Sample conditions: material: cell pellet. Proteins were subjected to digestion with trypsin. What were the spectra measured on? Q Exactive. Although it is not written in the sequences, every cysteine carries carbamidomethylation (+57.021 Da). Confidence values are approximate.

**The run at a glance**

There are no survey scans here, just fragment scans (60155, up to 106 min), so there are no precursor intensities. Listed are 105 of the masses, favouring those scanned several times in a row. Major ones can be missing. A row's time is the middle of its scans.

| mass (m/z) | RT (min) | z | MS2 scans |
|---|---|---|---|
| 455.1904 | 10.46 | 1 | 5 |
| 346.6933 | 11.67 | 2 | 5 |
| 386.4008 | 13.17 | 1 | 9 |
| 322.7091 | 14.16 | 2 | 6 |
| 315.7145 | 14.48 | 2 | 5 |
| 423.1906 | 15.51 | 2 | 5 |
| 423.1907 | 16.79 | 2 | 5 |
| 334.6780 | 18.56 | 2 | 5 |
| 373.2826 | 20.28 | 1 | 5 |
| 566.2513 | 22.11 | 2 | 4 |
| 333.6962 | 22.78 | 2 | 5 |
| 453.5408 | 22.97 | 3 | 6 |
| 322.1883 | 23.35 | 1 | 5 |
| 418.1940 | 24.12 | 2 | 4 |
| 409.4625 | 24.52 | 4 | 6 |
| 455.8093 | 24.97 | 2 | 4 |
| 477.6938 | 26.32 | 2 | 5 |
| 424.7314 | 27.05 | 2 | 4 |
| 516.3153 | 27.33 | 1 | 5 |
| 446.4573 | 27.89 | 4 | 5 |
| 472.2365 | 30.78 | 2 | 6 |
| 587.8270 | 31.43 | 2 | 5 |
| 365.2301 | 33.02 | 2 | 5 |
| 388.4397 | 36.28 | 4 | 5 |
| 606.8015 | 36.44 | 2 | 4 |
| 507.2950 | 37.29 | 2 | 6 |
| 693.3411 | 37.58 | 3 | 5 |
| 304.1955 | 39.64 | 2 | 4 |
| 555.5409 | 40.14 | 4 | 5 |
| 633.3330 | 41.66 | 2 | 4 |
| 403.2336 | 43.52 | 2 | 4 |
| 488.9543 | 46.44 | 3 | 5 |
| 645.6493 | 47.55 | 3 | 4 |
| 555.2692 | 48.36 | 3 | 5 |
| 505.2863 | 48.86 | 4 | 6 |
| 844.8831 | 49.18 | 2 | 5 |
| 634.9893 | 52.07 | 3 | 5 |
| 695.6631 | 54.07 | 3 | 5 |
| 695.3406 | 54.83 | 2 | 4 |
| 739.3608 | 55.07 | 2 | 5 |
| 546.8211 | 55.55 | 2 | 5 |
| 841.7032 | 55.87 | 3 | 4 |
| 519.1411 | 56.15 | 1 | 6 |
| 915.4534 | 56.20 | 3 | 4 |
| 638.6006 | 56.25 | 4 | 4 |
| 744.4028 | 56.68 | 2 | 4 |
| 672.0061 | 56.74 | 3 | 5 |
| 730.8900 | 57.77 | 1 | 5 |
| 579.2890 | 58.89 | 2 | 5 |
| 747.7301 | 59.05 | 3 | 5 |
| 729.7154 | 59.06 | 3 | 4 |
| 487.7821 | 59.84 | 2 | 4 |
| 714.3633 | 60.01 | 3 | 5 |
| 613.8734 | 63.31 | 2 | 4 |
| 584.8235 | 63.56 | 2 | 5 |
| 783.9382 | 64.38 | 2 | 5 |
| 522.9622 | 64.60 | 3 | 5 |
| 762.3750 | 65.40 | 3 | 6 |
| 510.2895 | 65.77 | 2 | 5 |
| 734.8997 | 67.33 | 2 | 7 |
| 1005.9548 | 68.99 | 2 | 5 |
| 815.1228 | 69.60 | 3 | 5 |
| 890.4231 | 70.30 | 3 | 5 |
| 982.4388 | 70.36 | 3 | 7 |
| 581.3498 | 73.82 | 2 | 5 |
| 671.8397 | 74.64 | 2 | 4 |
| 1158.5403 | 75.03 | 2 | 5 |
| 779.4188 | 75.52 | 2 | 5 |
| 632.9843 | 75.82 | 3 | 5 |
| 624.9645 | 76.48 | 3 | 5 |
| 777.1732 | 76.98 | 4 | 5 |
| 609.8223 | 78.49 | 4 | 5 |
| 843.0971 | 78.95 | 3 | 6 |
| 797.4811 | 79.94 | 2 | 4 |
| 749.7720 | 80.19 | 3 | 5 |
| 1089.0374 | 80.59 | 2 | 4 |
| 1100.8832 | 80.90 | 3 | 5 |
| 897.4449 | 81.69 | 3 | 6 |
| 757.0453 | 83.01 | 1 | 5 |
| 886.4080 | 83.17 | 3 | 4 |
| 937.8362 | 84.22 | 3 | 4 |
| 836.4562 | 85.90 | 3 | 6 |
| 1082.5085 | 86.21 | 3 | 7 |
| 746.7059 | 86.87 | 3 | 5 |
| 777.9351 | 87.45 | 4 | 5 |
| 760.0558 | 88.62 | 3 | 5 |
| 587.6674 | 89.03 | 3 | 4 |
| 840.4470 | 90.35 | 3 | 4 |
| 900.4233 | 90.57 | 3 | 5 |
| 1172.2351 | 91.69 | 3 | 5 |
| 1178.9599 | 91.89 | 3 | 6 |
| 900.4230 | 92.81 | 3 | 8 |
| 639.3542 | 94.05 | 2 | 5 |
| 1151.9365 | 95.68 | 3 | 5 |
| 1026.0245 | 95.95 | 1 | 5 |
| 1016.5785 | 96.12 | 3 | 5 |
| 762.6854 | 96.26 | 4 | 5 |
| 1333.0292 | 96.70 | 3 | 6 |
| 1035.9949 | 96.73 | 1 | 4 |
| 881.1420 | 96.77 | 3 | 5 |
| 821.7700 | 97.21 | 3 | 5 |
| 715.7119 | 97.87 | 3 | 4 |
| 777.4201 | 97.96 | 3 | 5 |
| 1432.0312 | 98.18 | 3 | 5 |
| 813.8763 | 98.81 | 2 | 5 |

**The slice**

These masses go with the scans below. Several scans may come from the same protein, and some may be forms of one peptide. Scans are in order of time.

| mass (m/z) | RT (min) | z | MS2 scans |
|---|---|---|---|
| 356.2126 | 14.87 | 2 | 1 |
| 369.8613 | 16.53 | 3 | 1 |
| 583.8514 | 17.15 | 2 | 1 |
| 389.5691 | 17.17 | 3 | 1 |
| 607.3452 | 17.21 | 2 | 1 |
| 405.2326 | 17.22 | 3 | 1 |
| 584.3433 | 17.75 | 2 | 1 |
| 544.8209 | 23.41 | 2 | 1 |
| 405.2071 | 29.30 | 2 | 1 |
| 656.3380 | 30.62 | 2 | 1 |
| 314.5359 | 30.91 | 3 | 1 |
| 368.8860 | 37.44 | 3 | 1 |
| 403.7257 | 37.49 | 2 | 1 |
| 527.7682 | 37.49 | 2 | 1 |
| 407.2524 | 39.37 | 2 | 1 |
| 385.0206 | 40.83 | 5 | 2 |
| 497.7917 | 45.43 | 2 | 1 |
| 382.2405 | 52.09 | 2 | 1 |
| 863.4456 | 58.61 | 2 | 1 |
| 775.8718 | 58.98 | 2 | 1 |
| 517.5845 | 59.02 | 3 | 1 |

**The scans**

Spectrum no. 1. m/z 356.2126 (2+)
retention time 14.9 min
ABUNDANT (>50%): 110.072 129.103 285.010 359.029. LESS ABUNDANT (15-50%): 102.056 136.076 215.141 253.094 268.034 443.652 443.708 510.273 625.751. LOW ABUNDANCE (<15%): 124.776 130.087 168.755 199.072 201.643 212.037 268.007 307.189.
Peptide: none found

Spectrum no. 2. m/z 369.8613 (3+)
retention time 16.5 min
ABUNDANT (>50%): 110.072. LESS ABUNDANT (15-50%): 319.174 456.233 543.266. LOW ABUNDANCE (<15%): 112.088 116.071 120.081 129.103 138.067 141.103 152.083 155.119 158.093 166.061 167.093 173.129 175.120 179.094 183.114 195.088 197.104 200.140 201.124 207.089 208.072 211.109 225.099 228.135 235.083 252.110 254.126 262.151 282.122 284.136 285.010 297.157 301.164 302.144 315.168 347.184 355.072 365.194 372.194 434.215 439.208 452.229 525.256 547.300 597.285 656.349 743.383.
Peptide: HNLSLSHGSR
Confidence: 0.99
Next best: none found
Protein: Small ribosomal subunit protein uS4 (rpsD, A0A0B7GZT0, Treponema phagedenis)
Explained peaks:
ion	m/z
imm(H)	110.07
imm(R-NH3)	112.09
y1-NH3	158.09
internal HG-CO	167.09
internal LS-CO	173.13
y1	175.12
internal LS-H2O	183.11
internal HG	195.09
internal SH-CO	197.10
internal NL-CO	200.14
internal LS	201.12
internal SH-H2O	207.09
internal SH	225.10
internal NL	228.14
b2-NH3	235.08
b2	252.11
y2	262.15
internal SHG	282.12
internal NLS-H2O	297.16
y3-H2O	301.16
y3-NH3	302.14
internal NLS	315.17
y3	319.17
b3-H2O	347.18
b3	365.19
y7^2+	372.19
b4-H2O	434.22
y4-NH3	439.21
b4	452.23
y4	456.23
y5-H2O	525.26
y5	543.27
b5-H2O	547.30
y6	656.35
y7	743.38

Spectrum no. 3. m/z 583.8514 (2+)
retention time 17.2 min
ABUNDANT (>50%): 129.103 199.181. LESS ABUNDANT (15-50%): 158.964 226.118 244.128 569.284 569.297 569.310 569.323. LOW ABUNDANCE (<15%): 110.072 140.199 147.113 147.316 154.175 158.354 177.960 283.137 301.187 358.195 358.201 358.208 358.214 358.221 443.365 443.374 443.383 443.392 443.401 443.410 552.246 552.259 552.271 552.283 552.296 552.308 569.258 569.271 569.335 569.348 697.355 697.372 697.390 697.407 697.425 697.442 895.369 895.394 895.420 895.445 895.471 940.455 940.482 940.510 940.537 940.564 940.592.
Peptide: LLDKKPNGPGK
Confidence: 0.98
Next best: none found
Protein: Small ribosomal subunit protein uS4 (rpsD, A0A0B7GZT0, Treponema phagedenis)
Explained peaks:
ion	m/z
y1-H2O	129.10
y1	147.11
a2	199.18
y3	301.19
y4	358.21
y6-NH3	552.28
y6	569.31
y7	697.41
y9	940.51

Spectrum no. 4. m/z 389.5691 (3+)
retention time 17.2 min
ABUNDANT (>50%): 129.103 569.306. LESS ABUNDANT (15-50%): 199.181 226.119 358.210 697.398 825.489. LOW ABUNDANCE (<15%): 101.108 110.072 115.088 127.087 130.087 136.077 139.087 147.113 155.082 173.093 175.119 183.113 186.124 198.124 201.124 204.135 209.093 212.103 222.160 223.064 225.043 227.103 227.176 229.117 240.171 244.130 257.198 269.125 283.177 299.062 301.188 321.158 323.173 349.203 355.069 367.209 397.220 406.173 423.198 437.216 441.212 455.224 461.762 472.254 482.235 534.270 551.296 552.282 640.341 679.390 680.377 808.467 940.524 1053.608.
The same neutral mass as scan 3, at another charge and at about the same time. Shared peaks include that scan's y1, y3, y4, y6, y7 and y9.
Peptide: LLDKKPNGPGK
Confidence: 0.99
Next best: none found
Protein: Small ribosomal subunit protein uS4 (rpsD, A0A0B7GZT0, Treponema phagedenis)
Explained peaks:
ion	m/z
imm(K)	101.11
internal GP-CO	127.09
y1-H2O	129.10
y1-NH3	130.09
y1	147.11
internal GP	155.08
y2-H2O	186.12
a2	199.18
internal LD-CO	201.12
y2	204.14
internal PN	212.10
b2	227.18
internal LD	229.12
internal DK	244.13
internal KK	257.20
internal PNG	269.13
y3-H2O	283.18
y3	301.19
y7^2+	349.20
y4	358.21
internal KPNG	397.22
internal PNGPG	423.20
y5-NH3	455.22
y9-H2O^2+	461.76
y5	472.25
y6-NH3	552.28
y6	569.31
y7-NH3	680.38
y7	697.40
y8-NH3	808.47
y8	825.49
y9	940.52
y10	1053.61

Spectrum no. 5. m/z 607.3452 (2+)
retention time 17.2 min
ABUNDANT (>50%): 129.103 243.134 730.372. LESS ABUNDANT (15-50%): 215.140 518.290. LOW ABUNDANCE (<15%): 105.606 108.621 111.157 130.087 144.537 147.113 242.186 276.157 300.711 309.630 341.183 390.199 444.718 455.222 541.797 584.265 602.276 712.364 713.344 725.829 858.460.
Peptide: IEIKPDKNEK
Confidence: 0.99
Next best: none found
Protein: DUF2715 domain-containing protein (FUT82_09755, A0A0B7GY70, Treponema phagedenis)
Explained peaks:
ion	m/z
y1-H2O	129.10
y1-NH3	130.09
y1	147.11
a2	215.14
internal IK	242.19
b2	243.13
y2	276.16
internal KPD	341.18
y3	390.20
internal PDKN	455.22
y4	518.29
y9-H2O^2+	541.80
internal PDKNE	584.27
y6-H2O	712.36
y6-NH3	713.34
y6	730.37
y7	858.46

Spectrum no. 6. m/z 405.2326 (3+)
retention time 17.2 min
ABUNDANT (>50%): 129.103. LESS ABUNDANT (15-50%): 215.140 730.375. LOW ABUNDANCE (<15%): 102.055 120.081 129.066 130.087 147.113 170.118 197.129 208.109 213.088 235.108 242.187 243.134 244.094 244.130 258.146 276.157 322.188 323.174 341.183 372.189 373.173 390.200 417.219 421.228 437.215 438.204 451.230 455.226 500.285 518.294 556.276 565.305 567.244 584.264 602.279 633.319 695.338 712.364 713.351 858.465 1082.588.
The same neutral mass as scan 5, at another charge and at about the same time. Recurring here: that scan's b2, y1, y2, y3, y4, y6 and y7.
Peptide: IEIKPDKNEK
Confidence: 0.99
Next best: none found
Protein: DUF2715 domain-containing protein (FUT82_09755, A0A0B7GY70, Treponema phagedenis)
Explained peaks:
ion	m/z
imm(E)	102.06
y1-H2O	129.10
y1-NH3	130.09
y1	147.11
internal PD	213.09
a2	215.14
internal IK	242.19
b2	243.13
internal NE	244.09
internal DK	244.13
y2-H2O	258.15
y2	276.16
internal KPD	341.18
y3-H2O	372.19
y3-NH3	373.17
y3	390.20
y7-NH3^2+	421.23
internal PDKN	455.23
y4-H2O	500.29
y4	518.29
internal PDKNE	584.26
y5	633.32
y6-H2O	712.36
y6-NH3	713.35
y6	730.38
y7	858.47
y9-H2O	1082.59

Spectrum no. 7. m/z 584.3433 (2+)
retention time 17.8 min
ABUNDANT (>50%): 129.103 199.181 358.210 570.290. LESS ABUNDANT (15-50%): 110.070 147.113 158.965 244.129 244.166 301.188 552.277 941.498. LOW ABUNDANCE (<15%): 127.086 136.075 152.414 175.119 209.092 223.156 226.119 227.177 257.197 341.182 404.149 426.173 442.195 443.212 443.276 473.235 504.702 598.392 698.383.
Relative to scan 3, this peptide measures about 0.98 Da heavier. Recurring here: scan 3's y1, y3 and y4. Shifted by that mass: that scan's y6 to 570.29, y7 to 698.38, y9 to 941.50.
Peptide: LLDKKPN(deam)GPGK
Confidence: 0.99
Next best: none found
Protein: Small ribosomal subunit protein uS4 (rpsD, A0A0B7GZT0, Treponema phagedenis)
Explained peaks:
ion	m/z
y1-H2O	129.10
y1	147.11
a2	199.18
b2	227.18
internal DK	244.13
internal KK	257.20
y3	301.19
y4-NH3	341.18
y4	358.21
y5	473.24
y6	570.29
b5	598.39
y7	698.38
y9	941.50

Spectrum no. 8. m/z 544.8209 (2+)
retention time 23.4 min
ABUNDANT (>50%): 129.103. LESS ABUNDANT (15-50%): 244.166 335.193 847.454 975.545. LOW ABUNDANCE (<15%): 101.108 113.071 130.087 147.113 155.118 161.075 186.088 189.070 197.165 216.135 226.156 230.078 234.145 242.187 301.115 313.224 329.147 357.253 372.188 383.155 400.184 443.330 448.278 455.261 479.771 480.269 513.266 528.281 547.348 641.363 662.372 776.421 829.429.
Peptide: IKANDVITSK
Confidence: 0.99
Next best: none found
Protein: Small ribosomal subunit protein uS4 (rpsD, A0A0B7GZT0, Treponema phagedenis)
Explained peaks:
ion	m/z
imm(K)	101.11
y1-H2O	129.10
y1-NH3	130.09
y1	147.11
y2-H2O	216.14
y2	234.15
b2	242.19
internal AND	301.12
b3	313.22
internal NDV	329.15
y3	335.19
internal ANDV	400.18
y4	448.28
y9-NH3^2+	479.77
y5	547.35
b6	641.36
y6	662.37
y7	776.42
y8	847.45
y9	975.55

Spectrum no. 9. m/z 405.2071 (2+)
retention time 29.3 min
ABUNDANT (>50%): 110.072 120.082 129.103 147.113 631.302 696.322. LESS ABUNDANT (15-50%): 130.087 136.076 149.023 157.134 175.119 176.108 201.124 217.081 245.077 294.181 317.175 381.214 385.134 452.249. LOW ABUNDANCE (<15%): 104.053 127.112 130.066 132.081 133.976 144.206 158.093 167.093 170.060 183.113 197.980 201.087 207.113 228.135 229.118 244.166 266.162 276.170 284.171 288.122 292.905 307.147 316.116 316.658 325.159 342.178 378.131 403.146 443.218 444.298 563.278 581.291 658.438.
Peptide: IDEASFK
Confidence: 0.99
Next best: none found
Protein: ABC transporter ATP-binding protein (FUT82_10390, A0A0B7GZ22, Treponema phagedenis)
Explained peaks:
ion	m/z
imm(F)	120.08
y1-H2O	129.10
y1-NH3	130.09
y1	147.11
a2	201.12
b2	229.12
y2-H2O	276.17
y2	294.18
internal DEA	316.12
y3	381.21
internal DEAS	403.15
y4	452.25
y5-H2O	563.28
y5	581.29
y6	696.32

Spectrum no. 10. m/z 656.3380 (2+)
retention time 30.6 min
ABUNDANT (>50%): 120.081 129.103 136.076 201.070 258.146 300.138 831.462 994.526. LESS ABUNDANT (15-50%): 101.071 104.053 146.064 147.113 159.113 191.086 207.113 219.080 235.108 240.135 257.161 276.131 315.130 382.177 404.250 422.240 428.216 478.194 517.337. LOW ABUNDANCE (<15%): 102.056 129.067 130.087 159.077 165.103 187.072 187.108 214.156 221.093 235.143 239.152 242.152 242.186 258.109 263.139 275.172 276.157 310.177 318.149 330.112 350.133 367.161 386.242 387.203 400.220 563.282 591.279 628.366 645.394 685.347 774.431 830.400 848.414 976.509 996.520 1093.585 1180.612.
Peptide: MSVYGEQLKEK
Confidence: 0.99
Next best: none found
Protein: Small ribosomal subunit protein uS4 (rpsD, A0A0B7GZT0, Treponema phagedenis)
Explained peaks:
ion	m/z
imm(Q)	101.07
imm(E)	102.06
imm(M)	104.05
y1-H2O	129.10
y1-NH3	130.09
imm(Y)	136.08
y1	147.11
internal GE-CO	159.08
internal SV-CO	159.11
internal GE	187.07
internal SV	187.11
a2	191.09
b2-H2O	201.07
internal QL-CO	214.16
b2	219.08
internal YG	221.09
internal VY-CO	235.14
internal QL	242.15
internal LK	242.19
internal EQ	258.11
y2-H2O	258.15
internal VY	263.14
y2	276.16
b3-H2O	300.14
internal GEQ	315.13
b3	318.15
internal YGE	350.13
y3-H2O	386.24
y3	404.25
internal GEQL	428.22
internal YGEQ	478.19
y4	517.34
y5-NH3	628.37
y5	645.39
y6	774.43
y7	831.46
y8-H2O	976.51
y8	994.53
y9	1093.59
y10	1180.61

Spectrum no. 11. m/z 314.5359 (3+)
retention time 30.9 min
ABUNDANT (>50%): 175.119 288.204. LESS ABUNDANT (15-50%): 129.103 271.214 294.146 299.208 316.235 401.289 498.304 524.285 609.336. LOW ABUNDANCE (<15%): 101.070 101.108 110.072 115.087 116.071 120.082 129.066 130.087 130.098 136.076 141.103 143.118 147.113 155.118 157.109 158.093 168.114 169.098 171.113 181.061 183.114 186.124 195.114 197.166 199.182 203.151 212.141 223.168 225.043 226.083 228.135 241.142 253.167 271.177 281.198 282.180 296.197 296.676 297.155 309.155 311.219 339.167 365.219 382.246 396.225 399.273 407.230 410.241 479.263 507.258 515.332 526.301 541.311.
Peptide: KGIQNLIR
Confidence: 0.95
Next best: none found
Protein: Small ribosomal subunit protein uS4 (rpsD, A0A0B7GZT0, Treponema phagedenis)
Explained peaks:
ion	m/z
a1	101.11
b3-H2O^2+	141.10
internal GI-CO	143.12
y1-H2O	157.11
y1-NH3	158.09
b2-H2O	168.11
b2-NH3	169.10
internal GI	171.11
y1	175.12
b2	186.12
internal NL	228.14
y2-NH3	271.18
a3	271.21
b3-H2O	281.20
b3-NH3	282.18
y2	288.20
b3	299.21
y3	401.29
b4-NH3	410.24
y4-NH3	498.30
y4	515.33
b5-NH3	524.29
b5	541.31

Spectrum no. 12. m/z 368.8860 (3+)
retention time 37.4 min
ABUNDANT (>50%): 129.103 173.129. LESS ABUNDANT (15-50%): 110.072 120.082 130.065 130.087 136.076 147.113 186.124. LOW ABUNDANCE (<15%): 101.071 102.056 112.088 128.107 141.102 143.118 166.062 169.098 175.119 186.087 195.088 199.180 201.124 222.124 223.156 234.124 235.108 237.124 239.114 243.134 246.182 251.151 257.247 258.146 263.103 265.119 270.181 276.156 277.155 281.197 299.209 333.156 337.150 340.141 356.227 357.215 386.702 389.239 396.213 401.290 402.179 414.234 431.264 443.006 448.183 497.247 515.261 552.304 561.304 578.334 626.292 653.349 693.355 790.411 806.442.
Peptide: IGKLDFGQVK
Confidence: 0.99
Next best: none found
Protein: DUF2715 domain-containing protein (FUT82_09755, A0A0B7GY70, Treponema phagedenis)
Explained peaks:
ion	m/z
imm(Q)	101.07
imm(F)	120.08
y1-H2O	129.10
y1-NH3	130.09
b3-H2O^2+	141.10
a2	143.12
y1	147.11
y2	246.18
b3-H2O	281.20
b3	299.21
internal FGQ	333.16
y3-NH3	357.22
y4-NH3	414.23
y4	431.26
internal DFGQ	448.18
y5-NH3	561.30
y5	578.33
y6	693.36
y7	806.44
Probable second peptide in the scan: SLIHTYLEK (3+), giving b2 201.12, y2 276.16, y3 389.24, y4 552.30, y5 653.35, y6 790.41

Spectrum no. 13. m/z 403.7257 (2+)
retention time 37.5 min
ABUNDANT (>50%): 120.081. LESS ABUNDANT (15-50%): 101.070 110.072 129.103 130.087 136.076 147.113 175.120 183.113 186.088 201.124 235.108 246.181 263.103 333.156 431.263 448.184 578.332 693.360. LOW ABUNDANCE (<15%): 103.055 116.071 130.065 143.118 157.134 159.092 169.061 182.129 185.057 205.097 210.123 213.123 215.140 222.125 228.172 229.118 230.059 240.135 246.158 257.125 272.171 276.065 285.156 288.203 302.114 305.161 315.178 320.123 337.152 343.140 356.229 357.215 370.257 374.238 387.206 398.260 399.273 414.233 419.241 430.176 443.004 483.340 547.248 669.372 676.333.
Against scan 12, this peptide measures about 298.20 Da lighter. The peaks in common include scan 12's y1, y2, y4, y5 and y6.
Peptide: LDFGQVK
Confidence: 0.99
Next best: none found
Protein: DUF2715 domain-containing protein (FUT82_09755, A0A0B7GY70, Treponema phagedenis)
Explained peaks:
ion	m/z
imm(Q)	101.07
imm(F)	120.08
y1-H2O	129.10
y1-NH3	130.09
y1	147.11
a2	201.12
y2-H2O	228.17
b2	229.12
y2	246.18
internal GQV	285.16
internal DFG	320.12
internal FGQ	333.16
y3-H2O	356.23
y3-NH3	357.22
y3	374.24
y4-NH3	414.23
y4	431.26
internal DFGQ	448.18
y5	578.33
y6-NH3	676.33
y6	693.36

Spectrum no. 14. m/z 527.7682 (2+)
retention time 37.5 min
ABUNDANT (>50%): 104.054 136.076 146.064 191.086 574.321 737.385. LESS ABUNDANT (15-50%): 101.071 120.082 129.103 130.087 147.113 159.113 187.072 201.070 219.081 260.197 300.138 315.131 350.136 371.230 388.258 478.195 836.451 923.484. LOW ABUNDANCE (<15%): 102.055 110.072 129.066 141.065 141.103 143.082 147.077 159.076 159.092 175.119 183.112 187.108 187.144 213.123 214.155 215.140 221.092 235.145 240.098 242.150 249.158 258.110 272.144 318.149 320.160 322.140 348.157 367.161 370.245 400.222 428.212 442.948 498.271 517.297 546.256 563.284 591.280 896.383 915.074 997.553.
Relative to scan 10, the neutral mass is about 257.14 Da lighter. Recurring here: scan 10's b2, b3 and y1. Moved by the same mass: that scan's y4 to 260.20 (y2 here), y5 to 388.26 (y3 here), y6 to 517.30 (y4 here), y7 to 574.32 (y5 here), y8 to 737.39 (y6 here).
Peptide: MSVYGEQLK
Confidence: 0.99
Next best: none found
Protein: Small ribosomal subunit protein uS4 (rpsD, A0A0B7GZT0, Treponema phagedenis)
Explained peaks:
ion	m/z
imm(Q)	101.07
imm(E)	102.06
imm(M)	104.05
y1-H2O	129.10
y1-NH3	130.09
imm(Y)	136.08
y1	147.11
internal GE-CO	159.08
internal SV-CO	159.11
internal GE	187.07
internal SV	187.11
a2	191.09
b2-H2O	201.07
internal QL-CO	214.16
b2	219.08
internal YG	221.09
internal EQ-H2O	240.10
internal QL	242.15
internal EQ	258.11
y2	260.20
b3-H2O	300.14
internal GEQ	315.13
b3	318.15
internal VYG	320.16
internal YGE	350.14
y3-H2O	370.25
y3-NH3	371.23
y3	388.26
internal GEQL	428.21
internal YGEQ	478.20
y4	517.30
y5	574.32
y6	737.39
y7	836.45
y8	923.48

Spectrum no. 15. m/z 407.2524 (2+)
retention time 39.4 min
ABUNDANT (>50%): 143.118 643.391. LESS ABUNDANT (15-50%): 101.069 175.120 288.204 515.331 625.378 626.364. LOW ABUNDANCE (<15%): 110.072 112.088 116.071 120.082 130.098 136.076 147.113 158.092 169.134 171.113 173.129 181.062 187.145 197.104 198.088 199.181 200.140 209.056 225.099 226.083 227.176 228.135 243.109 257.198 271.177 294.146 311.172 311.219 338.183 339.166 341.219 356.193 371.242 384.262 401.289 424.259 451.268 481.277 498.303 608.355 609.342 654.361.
Against scan 11, the neutral mass is about 128.10 Da lighter. Shared peaks include scan 11's y1, y2, y3 and y4. Shifted by that mass: scan 11's b3 to 171.11 (b2 here).
Peptide: GIQNLIR
Confidence: 0.95
Next best: none found
Protein: Small ribosomal subunit protein uS4 (rpsD, A0A0B7GZT0, Treponema phagedenis)
Explained peaks:
ion	m/z
imm(R-NH3)	112.09
a2	143.12
y1-NH3	158.09
b2	171.11
y1	175.12
internal LI-CO	199.18
internal NL-CO	200.14
internal LI	227.18
internal NL	228.14
internal QN	243.11
a3	271.18
y2	288.20
internal NLI	341.22
internal IQN	356.19
y3-NH3	384.26
y3	401.29
y4-NH3	498.30
y4	515.33
y5-NH3	626.36
y5	643.39

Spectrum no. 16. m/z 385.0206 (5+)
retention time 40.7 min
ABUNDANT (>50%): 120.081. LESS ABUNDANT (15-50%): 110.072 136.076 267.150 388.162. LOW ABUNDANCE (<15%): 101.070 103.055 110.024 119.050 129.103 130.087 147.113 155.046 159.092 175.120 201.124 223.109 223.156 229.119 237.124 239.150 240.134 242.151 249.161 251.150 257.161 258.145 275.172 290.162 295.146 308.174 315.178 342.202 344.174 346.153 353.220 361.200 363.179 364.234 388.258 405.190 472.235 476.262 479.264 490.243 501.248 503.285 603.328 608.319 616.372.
Peptide: not identified

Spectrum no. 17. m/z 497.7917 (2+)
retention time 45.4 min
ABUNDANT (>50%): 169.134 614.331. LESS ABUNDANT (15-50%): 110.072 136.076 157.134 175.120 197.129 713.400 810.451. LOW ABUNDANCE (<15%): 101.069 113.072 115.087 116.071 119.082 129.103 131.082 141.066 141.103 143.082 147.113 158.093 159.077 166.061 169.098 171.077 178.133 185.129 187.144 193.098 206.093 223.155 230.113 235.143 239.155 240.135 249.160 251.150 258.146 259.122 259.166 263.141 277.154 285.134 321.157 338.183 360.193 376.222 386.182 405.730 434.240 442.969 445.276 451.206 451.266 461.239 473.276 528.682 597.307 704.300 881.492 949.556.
Peptide: IAPVYLYR
Confidence: 0.99
Next best: none found
Protein: Zinc metalloprotease (rseP, A0AAE6IUP9, Treponema phagedenis)
Explained peaks:
ion	m/z
imm(Y)	136.08
internal AP-CO	141.10
a2	157.13
y1-NH3	158.09
internal AP	169.10
internal PV-CO	169.13
y1	175.12
b2	185.13
internal PV	197.13
internal VY-CO	235.14
internal YL-CO	249.16
internal VY	263.14
internal YL	277.15
y2-NH3	321.16
y2	338.18
internal PVY	360.19
internal VYL	376.22
y6^2+	405.73
y3-NH3	434.24
y3	451.27
internal PVYL	473.28
y4-NH3	597.31
y4	614.33
y5	713.40
y6	810.45
y7	881.49

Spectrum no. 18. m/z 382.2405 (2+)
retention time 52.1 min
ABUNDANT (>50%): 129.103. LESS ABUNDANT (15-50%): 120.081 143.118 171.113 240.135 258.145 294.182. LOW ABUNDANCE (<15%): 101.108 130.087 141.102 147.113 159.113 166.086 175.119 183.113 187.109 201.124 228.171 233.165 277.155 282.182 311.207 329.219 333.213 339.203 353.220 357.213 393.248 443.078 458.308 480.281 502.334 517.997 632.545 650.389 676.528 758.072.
Peptide: LGLSVKF
Confidence: 0.99
Next best: none found
Protein: DUF2715 domain-containing protein (FUT82_09755, A0A0B7GY70, Treponema phagedenis)
Explained peaks:
ion	m/z
imm(K)	101.11
imm(F)	120.08
a2	143.12
y1	166.09
b2	171.11
internal GLS-H2O	240.14
internal GLS	258.15
y2-NH3	277.16
y2	294.18
b4-H2O	353.22
internal GLSV	357.21
y3	393.25
y4	480.28
y6	650.39

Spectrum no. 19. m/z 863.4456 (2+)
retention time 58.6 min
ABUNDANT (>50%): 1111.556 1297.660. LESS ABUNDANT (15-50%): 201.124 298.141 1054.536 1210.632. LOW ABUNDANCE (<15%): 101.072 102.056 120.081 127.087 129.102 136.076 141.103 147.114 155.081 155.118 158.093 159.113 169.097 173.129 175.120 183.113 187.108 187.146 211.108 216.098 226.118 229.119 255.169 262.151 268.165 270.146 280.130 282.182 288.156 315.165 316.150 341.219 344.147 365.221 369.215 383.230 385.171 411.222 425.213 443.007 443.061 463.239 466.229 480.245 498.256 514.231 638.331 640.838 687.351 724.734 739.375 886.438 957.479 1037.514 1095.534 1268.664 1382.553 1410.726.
Peptide: EVSISVGPAFTNVYSR
Confidence: 0.99
Next best: none found
Protein: DUF2715 domain-containing protein (FUT82_09755, A0A0B7GY70, Treponema phagedenis)
Explained peaks:
ion	m/z
a1	102.06
imm(F)	120.08
internal GP-CO	127.09
imm(Y)	136.08
internal PA-CO	141.10
internal GP	155.08
y1-NH3	158.09
internal VS-CO	159.11
internal PA	169.10
y1	175.12
internal VS	187.11
a2	201.12
b2-H2O	211.11
internal TN	216.10
internal GPA	226.12
b2	229.12
y2	262.15
a3	288.16
b3-H2O	298.14
internal TNV	315.17
b3	316.15
b4-H2O	411.22
y3	425.21
b5-H2O	498.26
y5	638.33
y6	739.38
y7	886.44
y8	957.48
y9-NH3	1037.51
y9	1054.54
y10	1111.56
y11	1210.63
y12	1297.66
y13	1410.73

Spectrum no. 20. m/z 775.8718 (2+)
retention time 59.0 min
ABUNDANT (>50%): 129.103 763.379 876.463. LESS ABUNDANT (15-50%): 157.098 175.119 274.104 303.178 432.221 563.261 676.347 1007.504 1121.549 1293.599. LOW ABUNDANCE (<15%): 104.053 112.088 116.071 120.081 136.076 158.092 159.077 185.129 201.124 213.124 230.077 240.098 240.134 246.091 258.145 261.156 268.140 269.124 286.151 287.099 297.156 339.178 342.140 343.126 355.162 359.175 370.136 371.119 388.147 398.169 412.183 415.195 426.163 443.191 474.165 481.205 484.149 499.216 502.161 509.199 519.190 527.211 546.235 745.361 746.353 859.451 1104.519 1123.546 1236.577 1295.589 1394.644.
Peptide: GVTGDNMLSLMEQR
Confidence: 0.90
Next best: GVTGDNMISLMEQR, probability 0.10
Protein: Small ribosomal subunit protein uS4 (rpsD, A0A0B7GZT0, Treponema phagedenis)
Explained peaks (top candidate):
ion	m/z
imm(M)	104.05
imm(R-NH3)	112.09
a2	129.10
b2	157.10
y1-NH3	158.09
internal TG	159.08
y1	175.12
internal VT	201.12
internal DN	230.08
b3-H2O	240.13
internal NM	246.09
b3	258.15
internal TGD	274.10
y2-NH3	286.15
internal GDN	287.10
b4-H2O	297.16
y2	303.18
internal NML	359.18
internal TGDN	388.15
b5-H2O	412.18
y3-NH3	415.20
y3	432.22
b6-NH3	527.21
y4-NH3	546.24
y4	563.26
y5	676.35
y6-H2O	745.36
y6-NH3	746.35
y6	763.38
y7	876.46
y8	1007.50
y9-NH3	1104.52
y9	1121.55
y10	1236.58
y11	1293.60
y12	1394.64

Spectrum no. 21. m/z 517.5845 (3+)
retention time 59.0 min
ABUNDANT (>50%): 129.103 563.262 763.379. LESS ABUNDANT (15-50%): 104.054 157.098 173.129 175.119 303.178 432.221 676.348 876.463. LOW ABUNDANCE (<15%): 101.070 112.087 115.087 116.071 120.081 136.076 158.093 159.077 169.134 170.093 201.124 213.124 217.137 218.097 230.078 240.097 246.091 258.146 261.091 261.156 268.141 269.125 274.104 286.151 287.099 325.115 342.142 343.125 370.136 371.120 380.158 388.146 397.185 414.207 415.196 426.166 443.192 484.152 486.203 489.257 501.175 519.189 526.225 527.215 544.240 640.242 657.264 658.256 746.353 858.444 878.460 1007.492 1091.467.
The same neutral mass as scan 20, at another charge and at about the same time. Shared peaks include that scan's b3, y1, y2, y3, y4, y5, y6 and y7.
Peptide: GVTGDNMLSLMEQR
Confidence: 0.90
Next best: GVTGDNMISLMEQR, probability 0.10
Protein: Small ribosomal subunit protein uS4 (rpsD, A0A0B7GZT0, Treponema phagedenis)
Explained peaks (top candidate):
ion	m/z
imm(Q)	101.07
imm(M)	104.05
imm(R-NH3)	112.09
a2	129.10
b2	157.10
y1-NH3	158.09
internal TG	159.08
internal VT-CO	173.13
y1	175.12
internal VT	201.12
internal NM-CO	218.10
internal DN	230.08
internal NM	246.09
b3	258.15
internal ME	261.09
internal TGD	274.10
y2-NH3	286.15
internal GDN	287.10
y2	303.18
internal TGDN	388.15
y3-H2O	414.21
y3-NH3	415.20
y3	432.22
b6-H2O	526.23
b6-NH3	527.22
b6	544.24
y4	563.26
b7-H2O	657.26
b7-NH3	658.26
y5	676.35
y6-NH3	746.35
y6	763.38
y7	876.46

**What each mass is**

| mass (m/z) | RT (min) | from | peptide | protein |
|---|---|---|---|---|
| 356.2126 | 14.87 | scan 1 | unknown | - |
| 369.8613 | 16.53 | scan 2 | HNLSLSHGSR | rpsD |
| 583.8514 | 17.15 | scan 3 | LLDKKPNGPGK | rpsD |
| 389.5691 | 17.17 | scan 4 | LLDKKPNGPGK | rpsD |
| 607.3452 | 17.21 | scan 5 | IEIKPDKNEK | DUF2715 domain-containing protein (A0A0B7GY70) |
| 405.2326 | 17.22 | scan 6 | IEIKPDKNEK | DUF2715 domain-containing protein (A0A0B7GY70) |
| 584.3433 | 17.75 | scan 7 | LLDKKPN(deam)GPGK | rpsD |
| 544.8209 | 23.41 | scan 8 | IKANDVITSK | rpsD |
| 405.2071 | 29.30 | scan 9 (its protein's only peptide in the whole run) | IDEASFK | ABC transporter ATP-binding protein (A0A0B7GZ22) (rests on one peptide) |
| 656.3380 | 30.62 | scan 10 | MSVYGEQLKEK | rpsD |
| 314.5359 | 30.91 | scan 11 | KGIQNLIR | rpsD |
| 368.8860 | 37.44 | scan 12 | IGKLDFGQVK | DUF2715 domain-containing protein (A0A0B7GY70) |
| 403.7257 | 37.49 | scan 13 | LDFGQVK | DUF2715 domain-containing protein (A0A0B7GY70) |
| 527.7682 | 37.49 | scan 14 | MSVYGEQLK | rpsD |
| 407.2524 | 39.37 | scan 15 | GIQNLIR | rpsD |
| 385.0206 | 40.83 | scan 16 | unknown | - |
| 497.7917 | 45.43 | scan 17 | IAPVYLYR | rseP |
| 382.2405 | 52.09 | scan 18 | LGLSVKF | DUF2715 domain-containing protein (A0A0B7GY70) |
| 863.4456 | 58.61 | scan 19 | EVSISVGPAFTNVYSR | DUF2715 domain-containing protein (A0A0B7GY70) |
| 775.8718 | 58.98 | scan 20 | GVTGDNMLSLMEQR | rpsD |
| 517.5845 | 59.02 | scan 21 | GVTGDNMLSLMEQR | rpsD |

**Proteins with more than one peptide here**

- Scans 2, 3, 4, 7, 8, 10, 11, 14, 15, 20 and 21: 8 peptides of Small ribosomal subunit protein uS4 (rpsD, A0A0B7GZT0, Treponema phagedenis). These scans cover residues 27-37, 47-57, 83-96, 136-145 and 148-165 of its 204 residues.
- Scans 5, 6, 12, 13, 18 and 19: 5 peptides of DUF2715 domain-containing protein (FUT82_09755, A0A0B7GY70, Treponema phagedenis). These scans cover residues 20-35, 157-166, 216-225 and 240-246 of its 246 residues.